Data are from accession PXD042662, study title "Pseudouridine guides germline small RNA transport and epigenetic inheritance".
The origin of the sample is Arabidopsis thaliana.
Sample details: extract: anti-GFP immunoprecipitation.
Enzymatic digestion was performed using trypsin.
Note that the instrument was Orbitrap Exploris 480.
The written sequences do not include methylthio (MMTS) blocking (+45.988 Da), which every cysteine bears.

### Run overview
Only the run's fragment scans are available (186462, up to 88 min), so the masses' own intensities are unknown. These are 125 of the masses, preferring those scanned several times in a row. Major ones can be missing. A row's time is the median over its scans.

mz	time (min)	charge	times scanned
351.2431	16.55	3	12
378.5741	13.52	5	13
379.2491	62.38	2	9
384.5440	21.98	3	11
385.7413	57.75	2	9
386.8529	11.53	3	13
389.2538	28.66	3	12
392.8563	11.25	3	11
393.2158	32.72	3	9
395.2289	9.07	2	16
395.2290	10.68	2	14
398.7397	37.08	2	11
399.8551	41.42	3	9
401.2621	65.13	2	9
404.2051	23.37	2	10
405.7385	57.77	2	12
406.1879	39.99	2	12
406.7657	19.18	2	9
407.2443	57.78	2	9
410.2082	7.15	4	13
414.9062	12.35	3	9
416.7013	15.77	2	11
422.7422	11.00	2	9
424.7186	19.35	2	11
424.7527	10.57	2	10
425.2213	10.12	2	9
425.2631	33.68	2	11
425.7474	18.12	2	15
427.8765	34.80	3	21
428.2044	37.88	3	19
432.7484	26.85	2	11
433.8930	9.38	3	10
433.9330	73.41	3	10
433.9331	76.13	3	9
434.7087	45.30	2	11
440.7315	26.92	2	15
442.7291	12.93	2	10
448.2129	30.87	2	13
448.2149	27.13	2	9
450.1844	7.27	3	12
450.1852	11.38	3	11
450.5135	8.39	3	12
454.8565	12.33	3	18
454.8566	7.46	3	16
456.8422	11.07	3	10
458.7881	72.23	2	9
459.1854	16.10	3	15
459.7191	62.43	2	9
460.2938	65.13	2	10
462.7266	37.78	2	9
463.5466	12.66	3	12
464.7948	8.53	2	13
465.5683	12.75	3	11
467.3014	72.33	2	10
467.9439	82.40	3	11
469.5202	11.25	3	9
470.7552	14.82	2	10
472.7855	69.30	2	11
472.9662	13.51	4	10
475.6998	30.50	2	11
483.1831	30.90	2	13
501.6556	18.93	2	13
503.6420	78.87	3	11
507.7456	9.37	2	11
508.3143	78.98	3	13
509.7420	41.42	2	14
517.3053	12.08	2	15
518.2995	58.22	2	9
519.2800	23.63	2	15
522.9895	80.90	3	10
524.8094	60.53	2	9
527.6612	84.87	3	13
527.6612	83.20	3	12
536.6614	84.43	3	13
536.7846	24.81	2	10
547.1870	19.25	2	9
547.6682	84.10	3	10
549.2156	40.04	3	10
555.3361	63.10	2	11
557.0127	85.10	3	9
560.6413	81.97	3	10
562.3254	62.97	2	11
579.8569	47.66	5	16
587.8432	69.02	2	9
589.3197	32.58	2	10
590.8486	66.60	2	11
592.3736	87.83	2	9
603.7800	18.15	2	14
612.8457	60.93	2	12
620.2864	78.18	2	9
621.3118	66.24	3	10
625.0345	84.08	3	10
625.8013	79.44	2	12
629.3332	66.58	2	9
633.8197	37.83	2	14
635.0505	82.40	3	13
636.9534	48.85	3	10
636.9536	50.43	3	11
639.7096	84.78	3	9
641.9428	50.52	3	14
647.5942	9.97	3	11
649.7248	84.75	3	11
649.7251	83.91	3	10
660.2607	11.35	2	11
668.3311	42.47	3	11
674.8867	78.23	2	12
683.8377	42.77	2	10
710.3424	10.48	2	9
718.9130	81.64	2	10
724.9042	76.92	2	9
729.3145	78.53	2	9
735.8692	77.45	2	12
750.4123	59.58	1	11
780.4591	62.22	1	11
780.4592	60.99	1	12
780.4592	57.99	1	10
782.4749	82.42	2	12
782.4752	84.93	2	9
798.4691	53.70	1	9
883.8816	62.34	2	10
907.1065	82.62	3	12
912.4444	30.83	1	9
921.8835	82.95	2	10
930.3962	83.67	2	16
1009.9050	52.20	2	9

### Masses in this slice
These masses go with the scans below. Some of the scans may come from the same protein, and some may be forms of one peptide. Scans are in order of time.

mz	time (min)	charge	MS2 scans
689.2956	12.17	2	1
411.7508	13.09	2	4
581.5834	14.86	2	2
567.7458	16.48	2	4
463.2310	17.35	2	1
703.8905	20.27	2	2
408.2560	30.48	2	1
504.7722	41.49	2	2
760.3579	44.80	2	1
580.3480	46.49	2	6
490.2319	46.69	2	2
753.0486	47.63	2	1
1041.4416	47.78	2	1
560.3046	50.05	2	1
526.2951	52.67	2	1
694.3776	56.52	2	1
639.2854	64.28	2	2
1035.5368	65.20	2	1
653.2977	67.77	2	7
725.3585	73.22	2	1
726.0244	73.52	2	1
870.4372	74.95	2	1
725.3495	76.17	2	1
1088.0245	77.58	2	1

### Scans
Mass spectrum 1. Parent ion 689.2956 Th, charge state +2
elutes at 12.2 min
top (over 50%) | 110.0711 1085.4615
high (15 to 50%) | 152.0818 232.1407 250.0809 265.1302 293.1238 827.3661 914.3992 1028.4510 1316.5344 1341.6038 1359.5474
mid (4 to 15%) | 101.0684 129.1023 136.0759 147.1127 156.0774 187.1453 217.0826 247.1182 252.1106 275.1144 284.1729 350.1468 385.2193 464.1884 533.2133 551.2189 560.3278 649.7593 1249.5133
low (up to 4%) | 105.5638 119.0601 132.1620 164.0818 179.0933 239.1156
Interpreted peaks: 232.1407 (y2 +GR), 827.3661 (y7), 914.3992 (y8 +S), 1028.4510 (y9 +N), 1085.4615 (y10 +G), 293.1238 (b2 +(+26)-EH), 350.1468 (b3 +G), 464.1884 (b4 +N), 551.2189 (b5 +S), 275.1144 (b2-H2O), 533.2133 (b5-H2O), 265.1302 (a2), 110.0711 (immonium H), 136.0759 (immonium Y)
Top candidate: (+26)-EHGNSPGYYDGR, probability 0.35
Source protein: Ribulose bisphosphate carboxylase small subunit 1A, chloroplastic (RBCS-1A, P10795), if the peptide is right

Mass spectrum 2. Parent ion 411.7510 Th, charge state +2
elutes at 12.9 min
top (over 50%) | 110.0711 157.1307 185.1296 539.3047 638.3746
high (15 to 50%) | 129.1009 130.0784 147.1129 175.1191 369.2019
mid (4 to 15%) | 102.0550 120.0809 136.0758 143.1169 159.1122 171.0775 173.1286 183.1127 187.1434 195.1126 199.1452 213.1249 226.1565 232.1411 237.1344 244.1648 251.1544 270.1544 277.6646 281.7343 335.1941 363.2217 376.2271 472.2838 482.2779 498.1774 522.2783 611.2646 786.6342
Interpreted peaks: 175.1191 (y1 +R), 232.1411 (y2 +G), 369.2019 (y3 +H), 482.2779 (y4 +L), 539.3047 (y5 +G), 270.1544 (y5 2+), 638.3746 (y6 +V), 376.2271 (y7 2+ +L), 185.1296 (b2 +AL), 522.2783 (y5-NH3), 157.1307 (a2), 110.0711 (immonium H)
Top candidate: ALVGLHGR, probability 0.99
Source protein: Jacalin-related lectin 20 (JAL20, O80998)

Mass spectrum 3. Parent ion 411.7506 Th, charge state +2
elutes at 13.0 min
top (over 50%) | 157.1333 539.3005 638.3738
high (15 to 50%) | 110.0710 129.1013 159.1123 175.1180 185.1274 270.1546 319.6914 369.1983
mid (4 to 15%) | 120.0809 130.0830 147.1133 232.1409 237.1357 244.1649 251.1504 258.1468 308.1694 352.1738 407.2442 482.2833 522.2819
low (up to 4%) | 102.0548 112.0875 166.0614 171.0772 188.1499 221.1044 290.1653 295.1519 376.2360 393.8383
The same precursor as scan 2 and at about the same time. The peaks in common include scan 2's y1, y2, y3, y4, y5, y5 2+, y6 and y7 2+.
Interpreted peaks: 175.1180 (y1 +R), 232.1409 (y2 +G), 369.1983 (y3 +H), 482.2833 (y4 +L), 539.3005 (y5 +G), 270.1546 (y5 2+), 638.3738 (y6 +V), 319.6914 (y6 2+), 376.2360 (y7 2+ +L), 185.1274 (b2 +AL), 352.1738 (y3-NH3), 522.2819 (y5-NH3), 157.1333 (a2), 251.1504 (int(LH)), 308.1694 (int(GLH)), 110.0710 (immonium H), 112.0875 (immonium R-NH3)
Top candidate: ALVGLHGR, probability 0.99
Source protein: Jacalin-related lectin 20 (JAL20, O80998)

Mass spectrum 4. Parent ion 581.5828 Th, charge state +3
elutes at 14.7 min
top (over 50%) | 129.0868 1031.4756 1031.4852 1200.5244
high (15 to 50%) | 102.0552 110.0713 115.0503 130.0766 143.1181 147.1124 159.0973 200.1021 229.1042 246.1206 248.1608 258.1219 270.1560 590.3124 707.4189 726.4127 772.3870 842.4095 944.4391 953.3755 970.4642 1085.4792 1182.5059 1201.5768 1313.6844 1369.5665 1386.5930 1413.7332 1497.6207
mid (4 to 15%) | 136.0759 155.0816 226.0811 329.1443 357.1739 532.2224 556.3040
Interpreted peaks: 147.1124 (y1 +K), 248.1608 (y2 +T), 590.3124 (y5 +ENV), 842.4095 (y7 +DH), 970.4642 (y9 +GA), 1085.4792 (y10 +D), 1200.5244 (y11 +D), 1386.5930 (y12 +W), 115.0503 (b2 +GG), 1182.5059 (y11-H2O), 1369.5665 (y12-NH3), 1497.6207 (y13-NH3), 102.0552 (immonium E), 110.0713 (immonium H)
Top candidate: GGNQWDDGADHENVTK, probability 0.99
Source protein: Jacalin-related lectin 20 (JAL20, O80998)

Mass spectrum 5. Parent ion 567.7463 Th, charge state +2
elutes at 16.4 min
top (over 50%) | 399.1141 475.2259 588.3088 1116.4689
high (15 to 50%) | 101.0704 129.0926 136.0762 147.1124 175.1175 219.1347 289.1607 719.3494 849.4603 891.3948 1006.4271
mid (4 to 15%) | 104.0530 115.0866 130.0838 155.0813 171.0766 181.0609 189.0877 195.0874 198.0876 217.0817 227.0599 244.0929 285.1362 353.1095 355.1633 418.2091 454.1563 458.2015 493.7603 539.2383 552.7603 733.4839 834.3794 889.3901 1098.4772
Interpreted peaks: 175.1175 (y1 +R), 289.1607 (y2 +N), 418.2091 (y3 +E), 475.2259 (y4 +G), 588.3088 (y5 +L), 719.3494 (y6 +M), 834.3794 (y7 +D), 891.3948 (y8 +G), 1006.4271 (y9 +D), 244.0929 (b2 +QD), 458.2015 (y4-NH3), 399.1141 (b4-NH3), 101.0704 (a1), 104.0530 (immonium M)
Top candidate: QDGDMLGENR, probability 0.99
Source protein: Jacalin-related lectin 20 (JAL20, O80998)

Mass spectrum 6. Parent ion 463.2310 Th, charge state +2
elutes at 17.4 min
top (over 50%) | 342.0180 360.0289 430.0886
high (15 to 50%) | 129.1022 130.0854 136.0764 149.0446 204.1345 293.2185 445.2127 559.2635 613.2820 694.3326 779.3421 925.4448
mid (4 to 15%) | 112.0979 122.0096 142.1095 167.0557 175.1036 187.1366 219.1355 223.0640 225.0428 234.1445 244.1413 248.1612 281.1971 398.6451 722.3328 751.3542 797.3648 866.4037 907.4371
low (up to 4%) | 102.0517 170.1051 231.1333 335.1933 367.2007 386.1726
Interpreted peaks: 204.1345 (y2 +GK), 367.2007 (y3 +Y), 445.2127 (b3 +(+26)-RFD), 559.2635 (b4 +N), 722.3328 (b5 +Y), 779.3421 (b6 +G), 129.1022 (y1-H2O), 130.0854 (y1-NH3), 694.3326 (a5), 751.3542 (a6), 136.0764 (immonium Y)
Top candidate: (+26)-RFDNYGK, probability 0.75
Source protein: Photosystem I reaction center subunit III, chloroplastic (PSAF, Q9SHE8), if the peptide is right

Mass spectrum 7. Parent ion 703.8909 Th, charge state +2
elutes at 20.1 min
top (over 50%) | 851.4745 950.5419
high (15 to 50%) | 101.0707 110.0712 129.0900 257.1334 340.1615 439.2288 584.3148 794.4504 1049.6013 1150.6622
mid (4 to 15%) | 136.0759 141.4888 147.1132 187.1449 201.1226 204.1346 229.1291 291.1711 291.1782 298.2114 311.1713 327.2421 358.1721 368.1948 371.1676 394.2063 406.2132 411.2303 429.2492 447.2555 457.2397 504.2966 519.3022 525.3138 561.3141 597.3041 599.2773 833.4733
Interpreted peaks: 147.1132 (y1 +K), 204.1346 (y2 +G), 291.1711 (y3 +S), 447.2555 (y5 +GV), 584.3148 (y6 +H), 794.4504 (y8 +PI), 851.4745 (y9 +G), 950.5419 (y10 +V), 1049.6013 (y11 +V), 525.3138 (y11 2+), 1150.6622 (y12 +T), 358.1721 (b4), 457.2397 (b5 +V), 429.2492 (y5-H2O), 833.4733 (y9-H2O), 340.1615 (b4-H2O), 439.2288 (b5-H2O), 101.0707 (a2), 229.1291 (a3), 201.1226 (int(TV)), 504.2966 (int(PIHGV)), 110.0712 (immonium H)
Top candidate: AGQTVVGPIHGVSGK, probability 0.99
Source protein: Jacalin-related lectin 20 (JAL20, O80998)

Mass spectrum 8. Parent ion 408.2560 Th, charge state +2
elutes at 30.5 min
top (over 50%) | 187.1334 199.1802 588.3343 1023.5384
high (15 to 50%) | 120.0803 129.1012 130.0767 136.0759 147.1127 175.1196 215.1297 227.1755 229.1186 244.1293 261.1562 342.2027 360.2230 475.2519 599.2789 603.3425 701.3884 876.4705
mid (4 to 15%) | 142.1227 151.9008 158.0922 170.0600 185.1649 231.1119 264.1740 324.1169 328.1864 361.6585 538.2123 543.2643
Interpreted peaks: 147.1127 (y1 +K), 261.1562 (y2 +N), 360.2230 (y3 +V), 475.2519 (y4 +D), 588.3343 (y5 +I), 227.1755 (b2 +IL), 129.1012 (y1-H2O), 244.1293 (y2-NH3), 199.1802 (a2), 229.1186 (int(ID)), 328.1864 (int(IDV)), 342.2027 (int(LID))
Top candidate: ILIDVNK selected as M+1, probability 0.99
Source protein: a variant or close relative of Glycolate oxidase 1 (GLO1, Q9LRR9)

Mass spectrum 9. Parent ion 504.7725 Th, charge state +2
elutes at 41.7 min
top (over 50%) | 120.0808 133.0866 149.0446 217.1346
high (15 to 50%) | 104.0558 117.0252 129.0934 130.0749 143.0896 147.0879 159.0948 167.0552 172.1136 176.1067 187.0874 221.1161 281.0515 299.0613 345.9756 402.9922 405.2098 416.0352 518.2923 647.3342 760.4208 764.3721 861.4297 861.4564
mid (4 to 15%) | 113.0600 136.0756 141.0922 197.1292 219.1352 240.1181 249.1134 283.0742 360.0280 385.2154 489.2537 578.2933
Interpreted peaks: 405.2098 (y4), 518.2923 (y5 +I), 647.3342 (y6 +E), 760.4208 (y7 +L), 861.4564 (y8 +T), 120.0808 (immonium F)
Top candidate: FTLEISGNK, probability 0.99
Source protein: Jacalin-related lectin 20 (JAL20, O80998)

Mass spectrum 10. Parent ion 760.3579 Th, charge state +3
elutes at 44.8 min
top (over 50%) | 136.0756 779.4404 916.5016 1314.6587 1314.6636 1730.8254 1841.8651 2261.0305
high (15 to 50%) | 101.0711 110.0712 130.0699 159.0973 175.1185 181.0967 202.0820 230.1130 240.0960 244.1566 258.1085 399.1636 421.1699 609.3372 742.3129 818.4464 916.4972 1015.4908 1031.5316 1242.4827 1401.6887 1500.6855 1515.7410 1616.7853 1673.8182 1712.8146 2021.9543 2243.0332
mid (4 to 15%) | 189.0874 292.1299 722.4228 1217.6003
Interpreted peaks: 175.1185 (y1 +R), 609.3372 (y5), 722.4228 (y6 +I), 779.4404 (y7 +G), 916.5016 (y8 +H), 1031.5316 (y9 +D), 1217.6003 (y10 +W), 1314.6587 (y11 +P), 1401.6887 (y12 +S), 1515.7410 (y14 +GG), 1616.7853 (y15 +T), 1673.8182 (y16 +G), 1730.8254 (y17 +G), 2021.9543 (y19 +YQ), 258.1085 (b2 +QE), 421.1699 (b3 +Y), 1712.8146 (y17-H2O), 1841.8651 (y18-NH3), 240.0960 (b2-H2O), 101.0711 (a1), 230.1130 (a2), 202.0820 (int(GGS)), 292.1299 (int(YQ)), 399.1636 (int(PWD)), 110.0712 (immonium H), 136.0756 (immonium Y)
Top candidate: QEYQGGTGGSPWDHGIYTGIR, probability 0.90
Source protein: Jacalin-related lectin 20 (JAL20, O80998)

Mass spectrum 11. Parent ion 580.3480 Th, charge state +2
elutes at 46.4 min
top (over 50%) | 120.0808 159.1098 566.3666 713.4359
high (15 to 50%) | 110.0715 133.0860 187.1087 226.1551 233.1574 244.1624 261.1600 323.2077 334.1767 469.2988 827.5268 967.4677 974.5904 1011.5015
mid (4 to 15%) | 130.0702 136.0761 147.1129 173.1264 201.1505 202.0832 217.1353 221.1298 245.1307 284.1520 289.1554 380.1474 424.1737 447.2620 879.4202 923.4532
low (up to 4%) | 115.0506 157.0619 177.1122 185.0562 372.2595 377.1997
Interpreted peaks: 147.1129 (y1 +K), 244.1624 (y2 +P), 372.2595 (y3 +K), 566.3666 (y5 +PP), 713.4359 (y6 +F), 187.1087 (b2 +SV), 334.1767 (b3 +F), 447.2620 (b4 +I), 226.1551 (y2-H2O), 159.1098 (a2), 217.1353 (int(FP-CO)), 245.1307 (int(FP)), 261.1600 (int(FI)), 323.2077 (int(PPK)), 120.0808 (immonium F)
Top candidate: SVFIFPPKPK, probability 0.99

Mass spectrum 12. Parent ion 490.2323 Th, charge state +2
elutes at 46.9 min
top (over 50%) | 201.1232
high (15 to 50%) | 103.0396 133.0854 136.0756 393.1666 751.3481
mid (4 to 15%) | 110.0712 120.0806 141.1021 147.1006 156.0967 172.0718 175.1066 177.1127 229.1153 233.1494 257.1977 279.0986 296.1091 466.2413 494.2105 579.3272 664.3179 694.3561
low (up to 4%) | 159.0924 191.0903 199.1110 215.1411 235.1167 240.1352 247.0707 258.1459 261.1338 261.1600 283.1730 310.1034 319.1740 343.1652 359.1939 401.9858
Interpreted peaks: 296.1091 (y2 +CK), 393.1666 (y3 +P), 494.2105 (y4 +T), 664.3179 (y6 +GL), 751.3481 (y7 +S), 229.1153 (b2 +DI), 201.1232 (a2), 215.1411 (int(LT)), 240.1352 (int(ISG-H2O)), 258.1459 (int(ISG)), 359.1939 (int(SGLT))
Top candidate: DISGLTPCK, probability 0.98
Source protein: Photosystem I reaction center subunit III, chloroplastic (PSAF, Q9SHE8)

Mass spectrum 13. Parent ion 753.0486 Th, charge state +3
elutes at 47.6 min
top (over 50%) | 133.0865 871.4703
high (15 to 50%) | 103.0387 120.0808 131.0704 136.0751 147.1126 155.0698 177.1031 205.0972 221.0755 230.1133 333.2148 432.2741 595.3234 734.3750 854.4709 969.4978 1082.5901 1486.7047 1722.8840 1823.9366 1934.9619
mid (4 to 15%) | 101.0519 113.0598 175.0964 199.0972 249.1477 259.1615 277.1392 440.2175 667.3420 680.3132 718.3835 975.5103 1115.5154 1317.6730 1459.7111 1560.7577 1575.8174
Interpreted peaks: 147.1126 (y1 +K), 333.2148 (y3 +SV), 432.2741 (y4 +V), 854.4709 (y8), 969.4978 (y9 +N(deam)), 1082.5901 (y10 +L), 667.3420 (y12 2+ +NH), 1575.8174 (y14 +EI), 1722.8840 (y15 +F), 1823.9366 (y16 +T), 205.0972 (b2 +GF), 1934.9619 (y17-NH3), 177.1031 (a2), 120.0808 (immonium F)
Top candidate: GFTQTFEINHLN(deam)GEHVVSVK, probability 0.99
Source protein: Jacalin-related lectin 20 (JAL20, O80998)

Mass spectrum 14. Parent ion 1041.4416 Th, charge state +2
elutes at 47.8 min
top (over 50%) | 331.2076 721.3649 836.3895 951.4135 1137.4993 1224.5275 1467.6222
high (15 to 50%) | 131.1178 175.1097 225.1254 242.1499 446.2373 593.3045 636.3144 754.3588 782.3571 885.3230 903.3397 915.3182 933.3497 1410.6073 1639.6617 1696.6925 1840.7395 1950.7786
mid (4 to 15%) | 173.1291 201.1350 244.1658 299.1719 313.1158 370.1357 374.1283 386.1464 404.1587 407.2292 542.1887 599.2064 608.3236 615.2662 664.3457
Interpreted peaks: 331.2076 (y3 +GVR), 446.2373 (y4 +D), 593.3045 (y5 +F), 664.3457 (y6 +A), 721.3649 (y7 +G), 836.3895 (y8 +D), 951.4135 (y9 +D), 1137.4993 (y10 +W), 1224.5275 (y11 +S), 1410.6073 (y13 +GE), 1467.6222 (y14 +G), 1639.6617 (y16 +GD), 1696.6925 (y17 +G), 1840.7395 (y19 +GS), 242.1499 (b2 +LQ), 299.1719 (b3 +G), 615.2662 (b7), 1950.7786 (y20-H2O), 225.1254 (b2-NH3)
Top candidate: LQGSGGDGGESWDDGAFDGVR, probability 0.99
Source protein: Jacalin-related lectin 20 (JAL20, O80998)

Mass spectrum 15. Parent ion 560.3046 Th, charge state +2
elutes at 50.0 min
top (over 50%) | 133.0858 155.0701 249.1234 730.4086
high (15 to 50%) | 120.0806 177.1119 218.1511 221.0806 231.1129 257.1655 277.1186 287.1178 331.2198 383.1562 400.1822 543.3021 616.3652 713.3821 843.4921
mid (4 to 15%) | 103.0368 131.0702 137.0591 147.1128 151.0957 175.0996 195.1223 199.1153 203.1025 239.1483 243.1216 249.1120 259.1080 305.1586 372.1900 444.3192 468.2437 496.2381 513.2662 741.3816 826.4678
Interpreted peaks: 147.1128 (y1 +K), 218.1511 (y2 +A), 444.3192 (y4 +LI), 616.3652 (y6 +GD), 730.4086 (y7 +N), 843.4921 (y8 +L), 277.1186 (b2 +EF), 713.3821 (y7-NH3), 826.4678 (y8-NH3), 259.1080 (b2-H2O), 372.1900 (b3-H2O), 249.1234 (a2), 400.1822 (int(LNGD)), 120.0806 (immonium F)
Top candidate: EFLNGDLIAK, probability 0.95
Source protein: Photosystem I reaction center subunit III, chloroplastic (PSAF, Q9SHE8)

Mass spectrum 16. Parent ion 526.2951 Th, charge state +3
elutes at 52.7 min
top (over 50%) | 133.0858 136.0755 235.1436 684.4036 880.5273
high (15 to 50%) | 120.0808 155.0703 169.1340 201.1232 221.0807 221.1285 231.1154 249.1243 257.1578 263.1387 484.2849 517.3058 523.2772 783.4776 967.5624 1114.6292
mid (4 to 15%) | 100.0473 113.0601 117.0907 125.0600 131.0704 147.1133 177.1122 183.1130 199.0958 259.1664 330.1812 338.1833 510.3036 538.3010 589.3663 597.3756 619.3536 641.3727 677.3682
Interpreted peaks: 147.1133 (y1 +K), 484.2849 (y4 +SHI), 597.3756 (y5 +I), 684.4036 (y6 +S), 783.4776 (y7 +V), 880.5273 (y8 +P), 967.5624 (y9 +S), 1114.6292 (y10 +F), 263.1387 (b2 +VY), 235.1436 (a2), 183.1130 (int(VT-H2O)), 201.1232 (int(VT)), 221.1285 (int(TF-CO)), 231.1154 (int(TF-H2O)), 249.1243 (int(TF)), 338.1833 (int(ISH)), 120.0808 (immonium F), 136.0755 (immonium Y)
Top candidate: VYVTFSPVSISHIK, probability 0.99
Source protein: Jacalin-related lectin 20 (JAL20, O80998)

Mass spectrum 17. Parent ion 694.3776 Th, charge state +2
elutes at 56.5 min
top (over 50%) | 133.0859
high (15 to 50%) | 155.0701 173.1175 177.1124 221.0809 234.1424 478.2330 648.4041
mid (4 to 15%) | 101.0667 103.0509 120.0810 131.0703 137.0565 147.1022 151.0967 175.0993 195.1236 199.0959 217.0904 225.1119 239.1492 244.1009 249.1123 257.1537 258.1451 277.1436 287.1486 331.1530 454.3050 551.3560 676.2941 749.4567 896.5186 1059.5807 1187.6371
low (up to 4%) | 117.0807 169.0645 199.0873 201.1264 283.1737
Interpreted peaks: 454.3050 (y4), 551.3560 (y5 +P), 648.4041 (y6 +P), 749.4567 (y7 +T), 896.5186 (y8 +F), 1059.5807 (y9 +Y), 1187.6371 (y11 +GA), 201.1264 (b2 +SL), 258.1451 (b3 +G), 120.0810 (immonium F)
Top candidate: SLGAYFTPPPPIK, probability 0.90
Source protein: Jacalin-related lectin 20 (JAL20, O80998)

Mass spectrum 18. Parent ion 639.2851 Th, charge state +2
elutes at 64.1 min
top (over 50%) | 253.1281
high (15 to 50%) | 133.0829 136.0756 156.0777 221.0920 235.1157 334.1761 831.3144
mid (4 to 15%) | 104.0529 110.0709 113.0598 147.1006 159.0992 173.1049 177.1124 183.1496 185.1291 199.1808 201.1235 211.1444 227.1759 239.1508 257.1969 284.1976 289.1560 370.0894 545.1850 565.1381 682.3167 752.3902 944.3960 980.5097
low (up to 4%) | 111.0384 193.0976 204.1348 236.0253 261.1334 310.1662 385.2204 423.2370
Interpreted peaks: 156.0777 (y1 +H), 253.1281 (y2 +P), 423.2370 (y4 +GL), 682.3167 (y7 +GSD), 831.3144 (y8 +C), 944.3960 (y9 +L), 221.0920 (b2 +YG), 334.1761 (b3 +L), 193.0976 (a2), 183.1496 (int(LP-CO)), 199.1808 (int(LL-CO)), 211.1444 (int(LP)), 227.1759 (int(LL)), 284.1976 (int(GLL)), 110.0709 (immonium H), 136.0756 (immonium Y)
Top candidate: YGLLCGSDGLPH, probability 0.99
Source protein: Photosystem I reaction center subunit III, chloroplastic (PSAF, Q9SHE8)

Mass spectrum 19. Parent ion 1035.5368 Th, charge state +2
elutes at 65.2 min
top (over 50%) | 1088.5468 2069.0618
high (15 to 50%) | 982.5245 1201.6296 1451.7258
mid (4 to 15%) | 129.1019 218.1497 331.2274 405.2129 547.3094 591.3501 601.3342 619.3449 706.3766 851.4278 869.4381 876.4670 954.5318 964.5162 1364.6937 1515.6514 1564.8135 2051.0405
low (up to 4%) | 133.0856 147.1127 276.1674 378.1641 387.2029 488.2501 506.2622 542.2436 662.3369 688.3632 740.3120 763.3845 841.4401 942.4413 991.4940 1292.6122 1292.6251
Interpreted peaks: 147.1127 (y1 +K), 218.1497 (y2 +A), 547.3094 (y5 +SEL), 662.3369 (y6 +D), 763.3845 (y7 +T), 876.4670 (y8 +L), 991.4940 (y9 +D), 1088.5468 (y10 +P), 1201.6296 (y11 +L), 1364.6937 (y12 +Y), 1451.7258 (y13 +S), 1564.8135 (y14 +L), 276.1674 (b2 +KF), 405.2129 (b3 +E), 506.2622 (b4 +T), 619.3449 (b5 +L), 706.3766 (b6 +S), 869.4381 (b7 +Y), 982.5245 (b8 +L), 129.1019 (y1-H2O), 387.2029 (b3-H2O), 488.2501 (b4-H2O), 601.3342 (b5-H2O), 688.3632 (b6-H2O), 851.4278 (b7-H2O), 964.5162 (b8-H2O), 591.3501 (a5), 841.4401 (a7), 954.5318 (a8), 378.1641 (int(FET)), 542.2436 (int(PDLTD))
Top candidate: KFETLSYLPDLTDSELAK, probability 0.99
Source protein: Ribulose bisphosphate carboxylase small subunit 1A, chloroplastic (RBCS-1A, P10795)

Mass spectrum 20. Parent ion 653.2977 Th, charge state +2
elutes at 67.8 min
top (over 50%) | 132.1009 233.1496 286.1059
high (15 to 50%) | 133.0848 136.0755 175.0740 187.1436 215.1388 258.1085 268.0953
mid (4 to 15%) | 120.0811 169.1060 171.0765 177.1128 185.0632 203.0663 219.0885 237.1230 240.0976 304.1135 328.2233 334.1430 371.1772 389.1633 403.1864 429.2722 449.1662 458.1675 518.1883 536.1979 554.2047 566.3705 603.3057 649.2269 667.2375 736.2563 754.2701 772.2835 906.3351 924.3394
Interpreted peaks: 132.1009 (y1 +L), 233.1496 (y2 +T), 203.0663 (b2 +DS), 304.1135 (b3 +T), 554.2047 (b5 +YS), 772.2835 (b7 +MS), 215.1388 (y2-H2O), 328.2233 (y3-H2O), 429.2722 (y4-H2O), 286.1059 (b3-H2O), 449.1662 (b4-H2O), 536.1979 (b5-H2O), 667.2375 (b6-H2O), 754.2701 (b7-H2O), 175.0740 (a2), 136.0755 (immonium Y)
Top candidate: DSTYSMSSTLTL, probability 0.99

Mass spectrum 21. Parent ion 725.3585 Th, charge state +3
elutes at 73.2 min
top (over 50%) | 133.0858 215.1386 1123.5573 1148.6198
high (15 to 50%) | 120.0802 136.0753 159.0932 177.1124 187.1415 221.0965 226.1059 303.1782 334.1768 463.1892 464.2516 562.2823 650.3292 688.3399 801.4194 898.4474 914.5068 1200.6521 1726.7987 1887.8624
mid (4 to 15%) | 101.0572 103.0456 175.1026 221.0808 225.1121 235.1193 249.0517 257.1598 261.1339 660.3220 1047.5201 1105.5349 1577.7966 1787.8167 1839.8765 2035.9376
Interpreted peaks: 303.1782 (y2 +QR), 688.3399 (y6), 801.4194 (y7 +I), 914.5068 (y8 +L), 1148.6198 (y10 +PH), 1577.7966 (y15), 1726.7987 (y16 +C), 1839.8765 (y17 +L), 221.0965 (b2 +YG), 334.1768 (b3 +L), 136.0753 (immonium Y)
Top candidate: YGLLCGSDGLPHLIVNGDQR selected as M+1, probability 0.90
Source protein: Photosystem I reaction center subunit III, chloroplastic (PSAF, Q9SHE8)

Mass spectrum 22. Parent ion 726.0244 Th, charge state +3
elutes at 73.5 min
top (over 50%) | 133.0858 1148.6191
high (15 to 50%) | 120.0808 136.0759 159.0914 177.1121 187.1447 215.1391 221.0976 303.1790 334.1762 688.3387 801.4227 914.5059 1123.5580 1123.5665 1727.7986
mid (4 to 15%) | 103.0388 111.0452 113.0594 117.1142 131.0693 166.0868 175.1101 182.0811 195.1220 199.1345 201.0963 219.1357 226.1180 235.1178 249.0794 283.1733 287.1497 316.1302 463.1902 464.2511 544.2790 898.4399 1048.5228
Interpreted peaks: 303.1790 (y2 +QR), 688.3387 (y6), 801.4227 (y7 +I), 914.5059 (y8 +L), 1148.6191 (y10 +PH), 334.1762 (b3 +YGL), 136.0759 (immonium Y)
Top candidate: YGLLCGSDGLPHLIVNGDQR selected as M+3, probability 0.90
Source protein: Photosystem I reaction center subunit III, chloroplastic (PSAF, Q9SHE8)

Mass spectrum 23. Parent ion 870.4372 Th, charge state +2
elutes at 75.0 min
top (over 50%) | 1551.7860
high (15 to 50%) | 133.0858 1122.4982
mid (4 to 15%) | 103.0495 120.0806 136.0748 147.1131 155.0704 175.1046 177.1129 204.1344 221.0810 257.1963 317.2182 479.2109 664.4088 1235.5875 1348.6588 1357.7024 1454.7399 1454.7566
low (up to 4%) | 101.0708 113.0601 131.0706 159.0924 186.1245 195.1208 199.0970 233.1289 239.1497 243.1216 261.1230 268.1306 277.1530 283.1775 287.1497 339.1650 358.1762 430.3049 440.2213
Interpreted peaks: 147.1131 (y1 +K), 204.1344 (y2 +G), 317.2182 (y3 +L), 430.3049 (y4 +I), 664.4088 (y6 +SF), 1357.7024 (y13), 1454.7399 (y14 +P), 1551.7860 (y15 +P), 186.1245 (y2-H2O), 268.1306 (b3-H2O), 233.1289 (int(PY-CO)), 261.1230 (int(PY)), 358.1762 (int(PPY)), 120.0806 (immonium F), 136.0748 (immonium Y)
Top candidate: TSPPYGMDAGVSFILGK, probability 0.99
Source protein: Jacalin-related lectin 20 (JAL20, O80998)

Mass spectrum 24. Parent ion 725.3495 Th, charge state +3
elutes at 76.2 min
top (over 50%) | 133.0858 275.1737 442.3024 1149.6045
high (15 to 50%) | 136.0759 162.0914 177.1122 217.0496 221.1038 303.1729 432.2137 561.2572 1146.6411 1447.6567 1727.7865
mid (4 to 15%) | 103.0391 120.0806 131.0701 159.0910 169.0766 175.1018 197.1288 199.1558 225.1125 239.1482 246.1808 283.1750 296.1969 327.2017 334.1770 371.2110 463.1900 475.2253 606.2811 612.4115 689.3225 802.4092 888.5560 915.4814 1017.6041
Relative to scan 18, the neutral mass is about 896.47 Da heavier. The peaks in common include that scan's b3. Shifted by that mass: scan 18's y2 to 1149.6045 (y10 here), y8 to 1727.7865 (y16 here).
Interpreted peaks: 303.1729 (y2 +QR), 475.2253 (y4 +GD), 689.3225 (y6 +VN(deam)), 802.4092 (y7 +I), 915.4814 (y8 +L), 1149.6045 (y10 +PH), 1727.7865 (y16), 334.1770 (b3 +YGL), 136.0759 (immonium Y)
Top candidate: YGLLCGSDGLPHLIVN(deam)GDQR, probability 0.85
Source protein: Photosystem I reaction center subunit III, chloroplastic (PSAF, Q9SHE8)

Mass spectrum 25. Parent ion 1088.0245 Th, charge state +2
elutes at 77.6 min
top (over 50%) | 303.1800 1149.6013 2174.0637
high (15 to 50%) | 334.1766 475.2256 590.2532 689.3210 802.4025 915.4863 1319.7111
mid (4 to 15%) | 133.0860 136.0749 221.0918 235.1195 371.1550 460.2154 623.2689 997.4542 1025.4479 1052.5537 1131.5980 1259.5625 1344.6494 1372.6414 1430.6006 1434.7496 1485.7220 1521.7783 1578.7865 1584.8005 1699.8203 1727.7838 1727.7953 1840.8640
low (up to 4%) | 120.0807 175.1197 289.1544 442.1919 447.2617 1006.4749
Interpreted peaks: 175.1197 (y1 +R), 303.1800 (y2 +Q), 475.2256 (y4 +GD), 590.2532 (y5 +N(deam)), 689.3210 (y6 +V), 802.4025 (y7 +I), 915.4863 (y8 +L), 1052.5537 (y9 +H), 1149.6013 (y10 +P), 1319.7111 (y12 +GL), 1434.7496 (y13 +D), 1521.7783 (y14 +S), 1578.7865 (y15 +G), 1727.7838 (y16 +C), 1840.8640 (y17 +L), 221.0918 (b2 +YG), 334.1766 (b3 +L), 447.2617 (b4 +L), 1025.4479 (b10), 1259.5625 (b12 +PH), 1372.6414 (b13 +L), 1485.7220 (b14 +I), 1584.8005 (b15 +V), 1699.8203 (b16 +N(deam)), 1131.5980 (y10-H2O), 997.4542 (a10), 1344.6494 (a13), 235.1195 (int(PH)), 136.0749 (immonium Y)
Top candidate: YGLLCGSDGLPHLIVN(deam)GDQR selected as M+1, probability 0.90
Source protein: Photosystem I reaction center subunit III, chloroplastic (PSAF, Q9SHE8)

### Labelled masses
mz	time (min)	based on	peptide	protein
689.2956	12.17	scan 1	(+26)-EHGNSPGYYDGR (only a guess)	RBCS-1A, if the peptide is right
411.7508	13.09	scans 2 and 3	ALVGLHGR	JAL20
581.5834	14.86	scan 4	GGNQWDDGADHENVTK	JAL20
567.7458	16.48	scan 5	QDGDMLGENR	JAL20
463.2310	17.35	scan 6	(+26)-RFDNYGK (uncertain)	PSAF, if the peptide is right
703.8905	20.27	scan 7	AGQTVVGPIHGVSGK	JAL20
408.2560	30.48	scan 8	ILIDVNK selected as M+1	a variant or close relative of GLO1
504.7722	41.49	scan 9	FTLEISGNK	JAL20
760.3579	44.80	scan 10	QEYQGGTGGSPWDHGIYTGIR	JAL20
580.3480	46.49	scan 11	SVFIFPPKPK	-
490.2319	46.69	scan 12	DISGLTPCK	PSAF
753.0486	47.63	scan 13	GFTQTFEINHLN(deam)GEHVVSVK	JAL20
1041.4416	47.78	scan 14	LQGSGGDGGESWDDGAFDGVR	JAL20
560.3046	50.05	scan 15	EFLNGDLIAK	PSAF
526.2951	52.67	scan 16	VYVTFSPVSISHIK	JAL20
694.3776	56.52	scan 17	SLGAYFTPPPPIK	JAL20
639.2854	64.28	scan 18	YGLLCGSDGLPH	PSAF
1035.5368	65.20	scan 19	KFETLSYLPDLTDSELAK	RBCS-1A
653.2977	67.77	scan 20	DSTYSMSSTLTL	-
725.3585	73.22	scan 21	YGLLCGSDGLPHLIVNGDQR selected as M+1	PSAF
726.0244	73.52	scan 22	YGLLCGSDGLPHLIVNGDQR selected as M+3	PSAF
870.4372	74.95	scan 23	TSPPYGMDAGVSFILGK	JAL20
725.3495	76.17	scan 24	YGLLCGSDGLPHLIVN(deam)GDQR	PSAF
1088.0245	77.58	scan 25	YGLLCGSDGLPHLIVN(deam)GDQR selected as M+1	PSAF

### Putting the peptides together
- Scans 2, 3, 4, 5, 7, 9, 10, 13, 14, 16, 17 and 23: 11 peptides of Jacalin-related lectin 20 (JAL20, O80998). These scans cover residues 12-27, 47-81, 115-123, 137-170, 172-185, 198-207, 273-280, 306-326 and 405-421 of its 449 residues.
- Scans 12, 15, 18, 21, 22, 24 and 25: 4 peptides of Photosystem I reaction center subunit III, chloroplastic (PSAF, Q9SHE8). These scans cover residues 68-76, 126-145 and 210-219 of its 221 residues. Scan 6 may belong here too.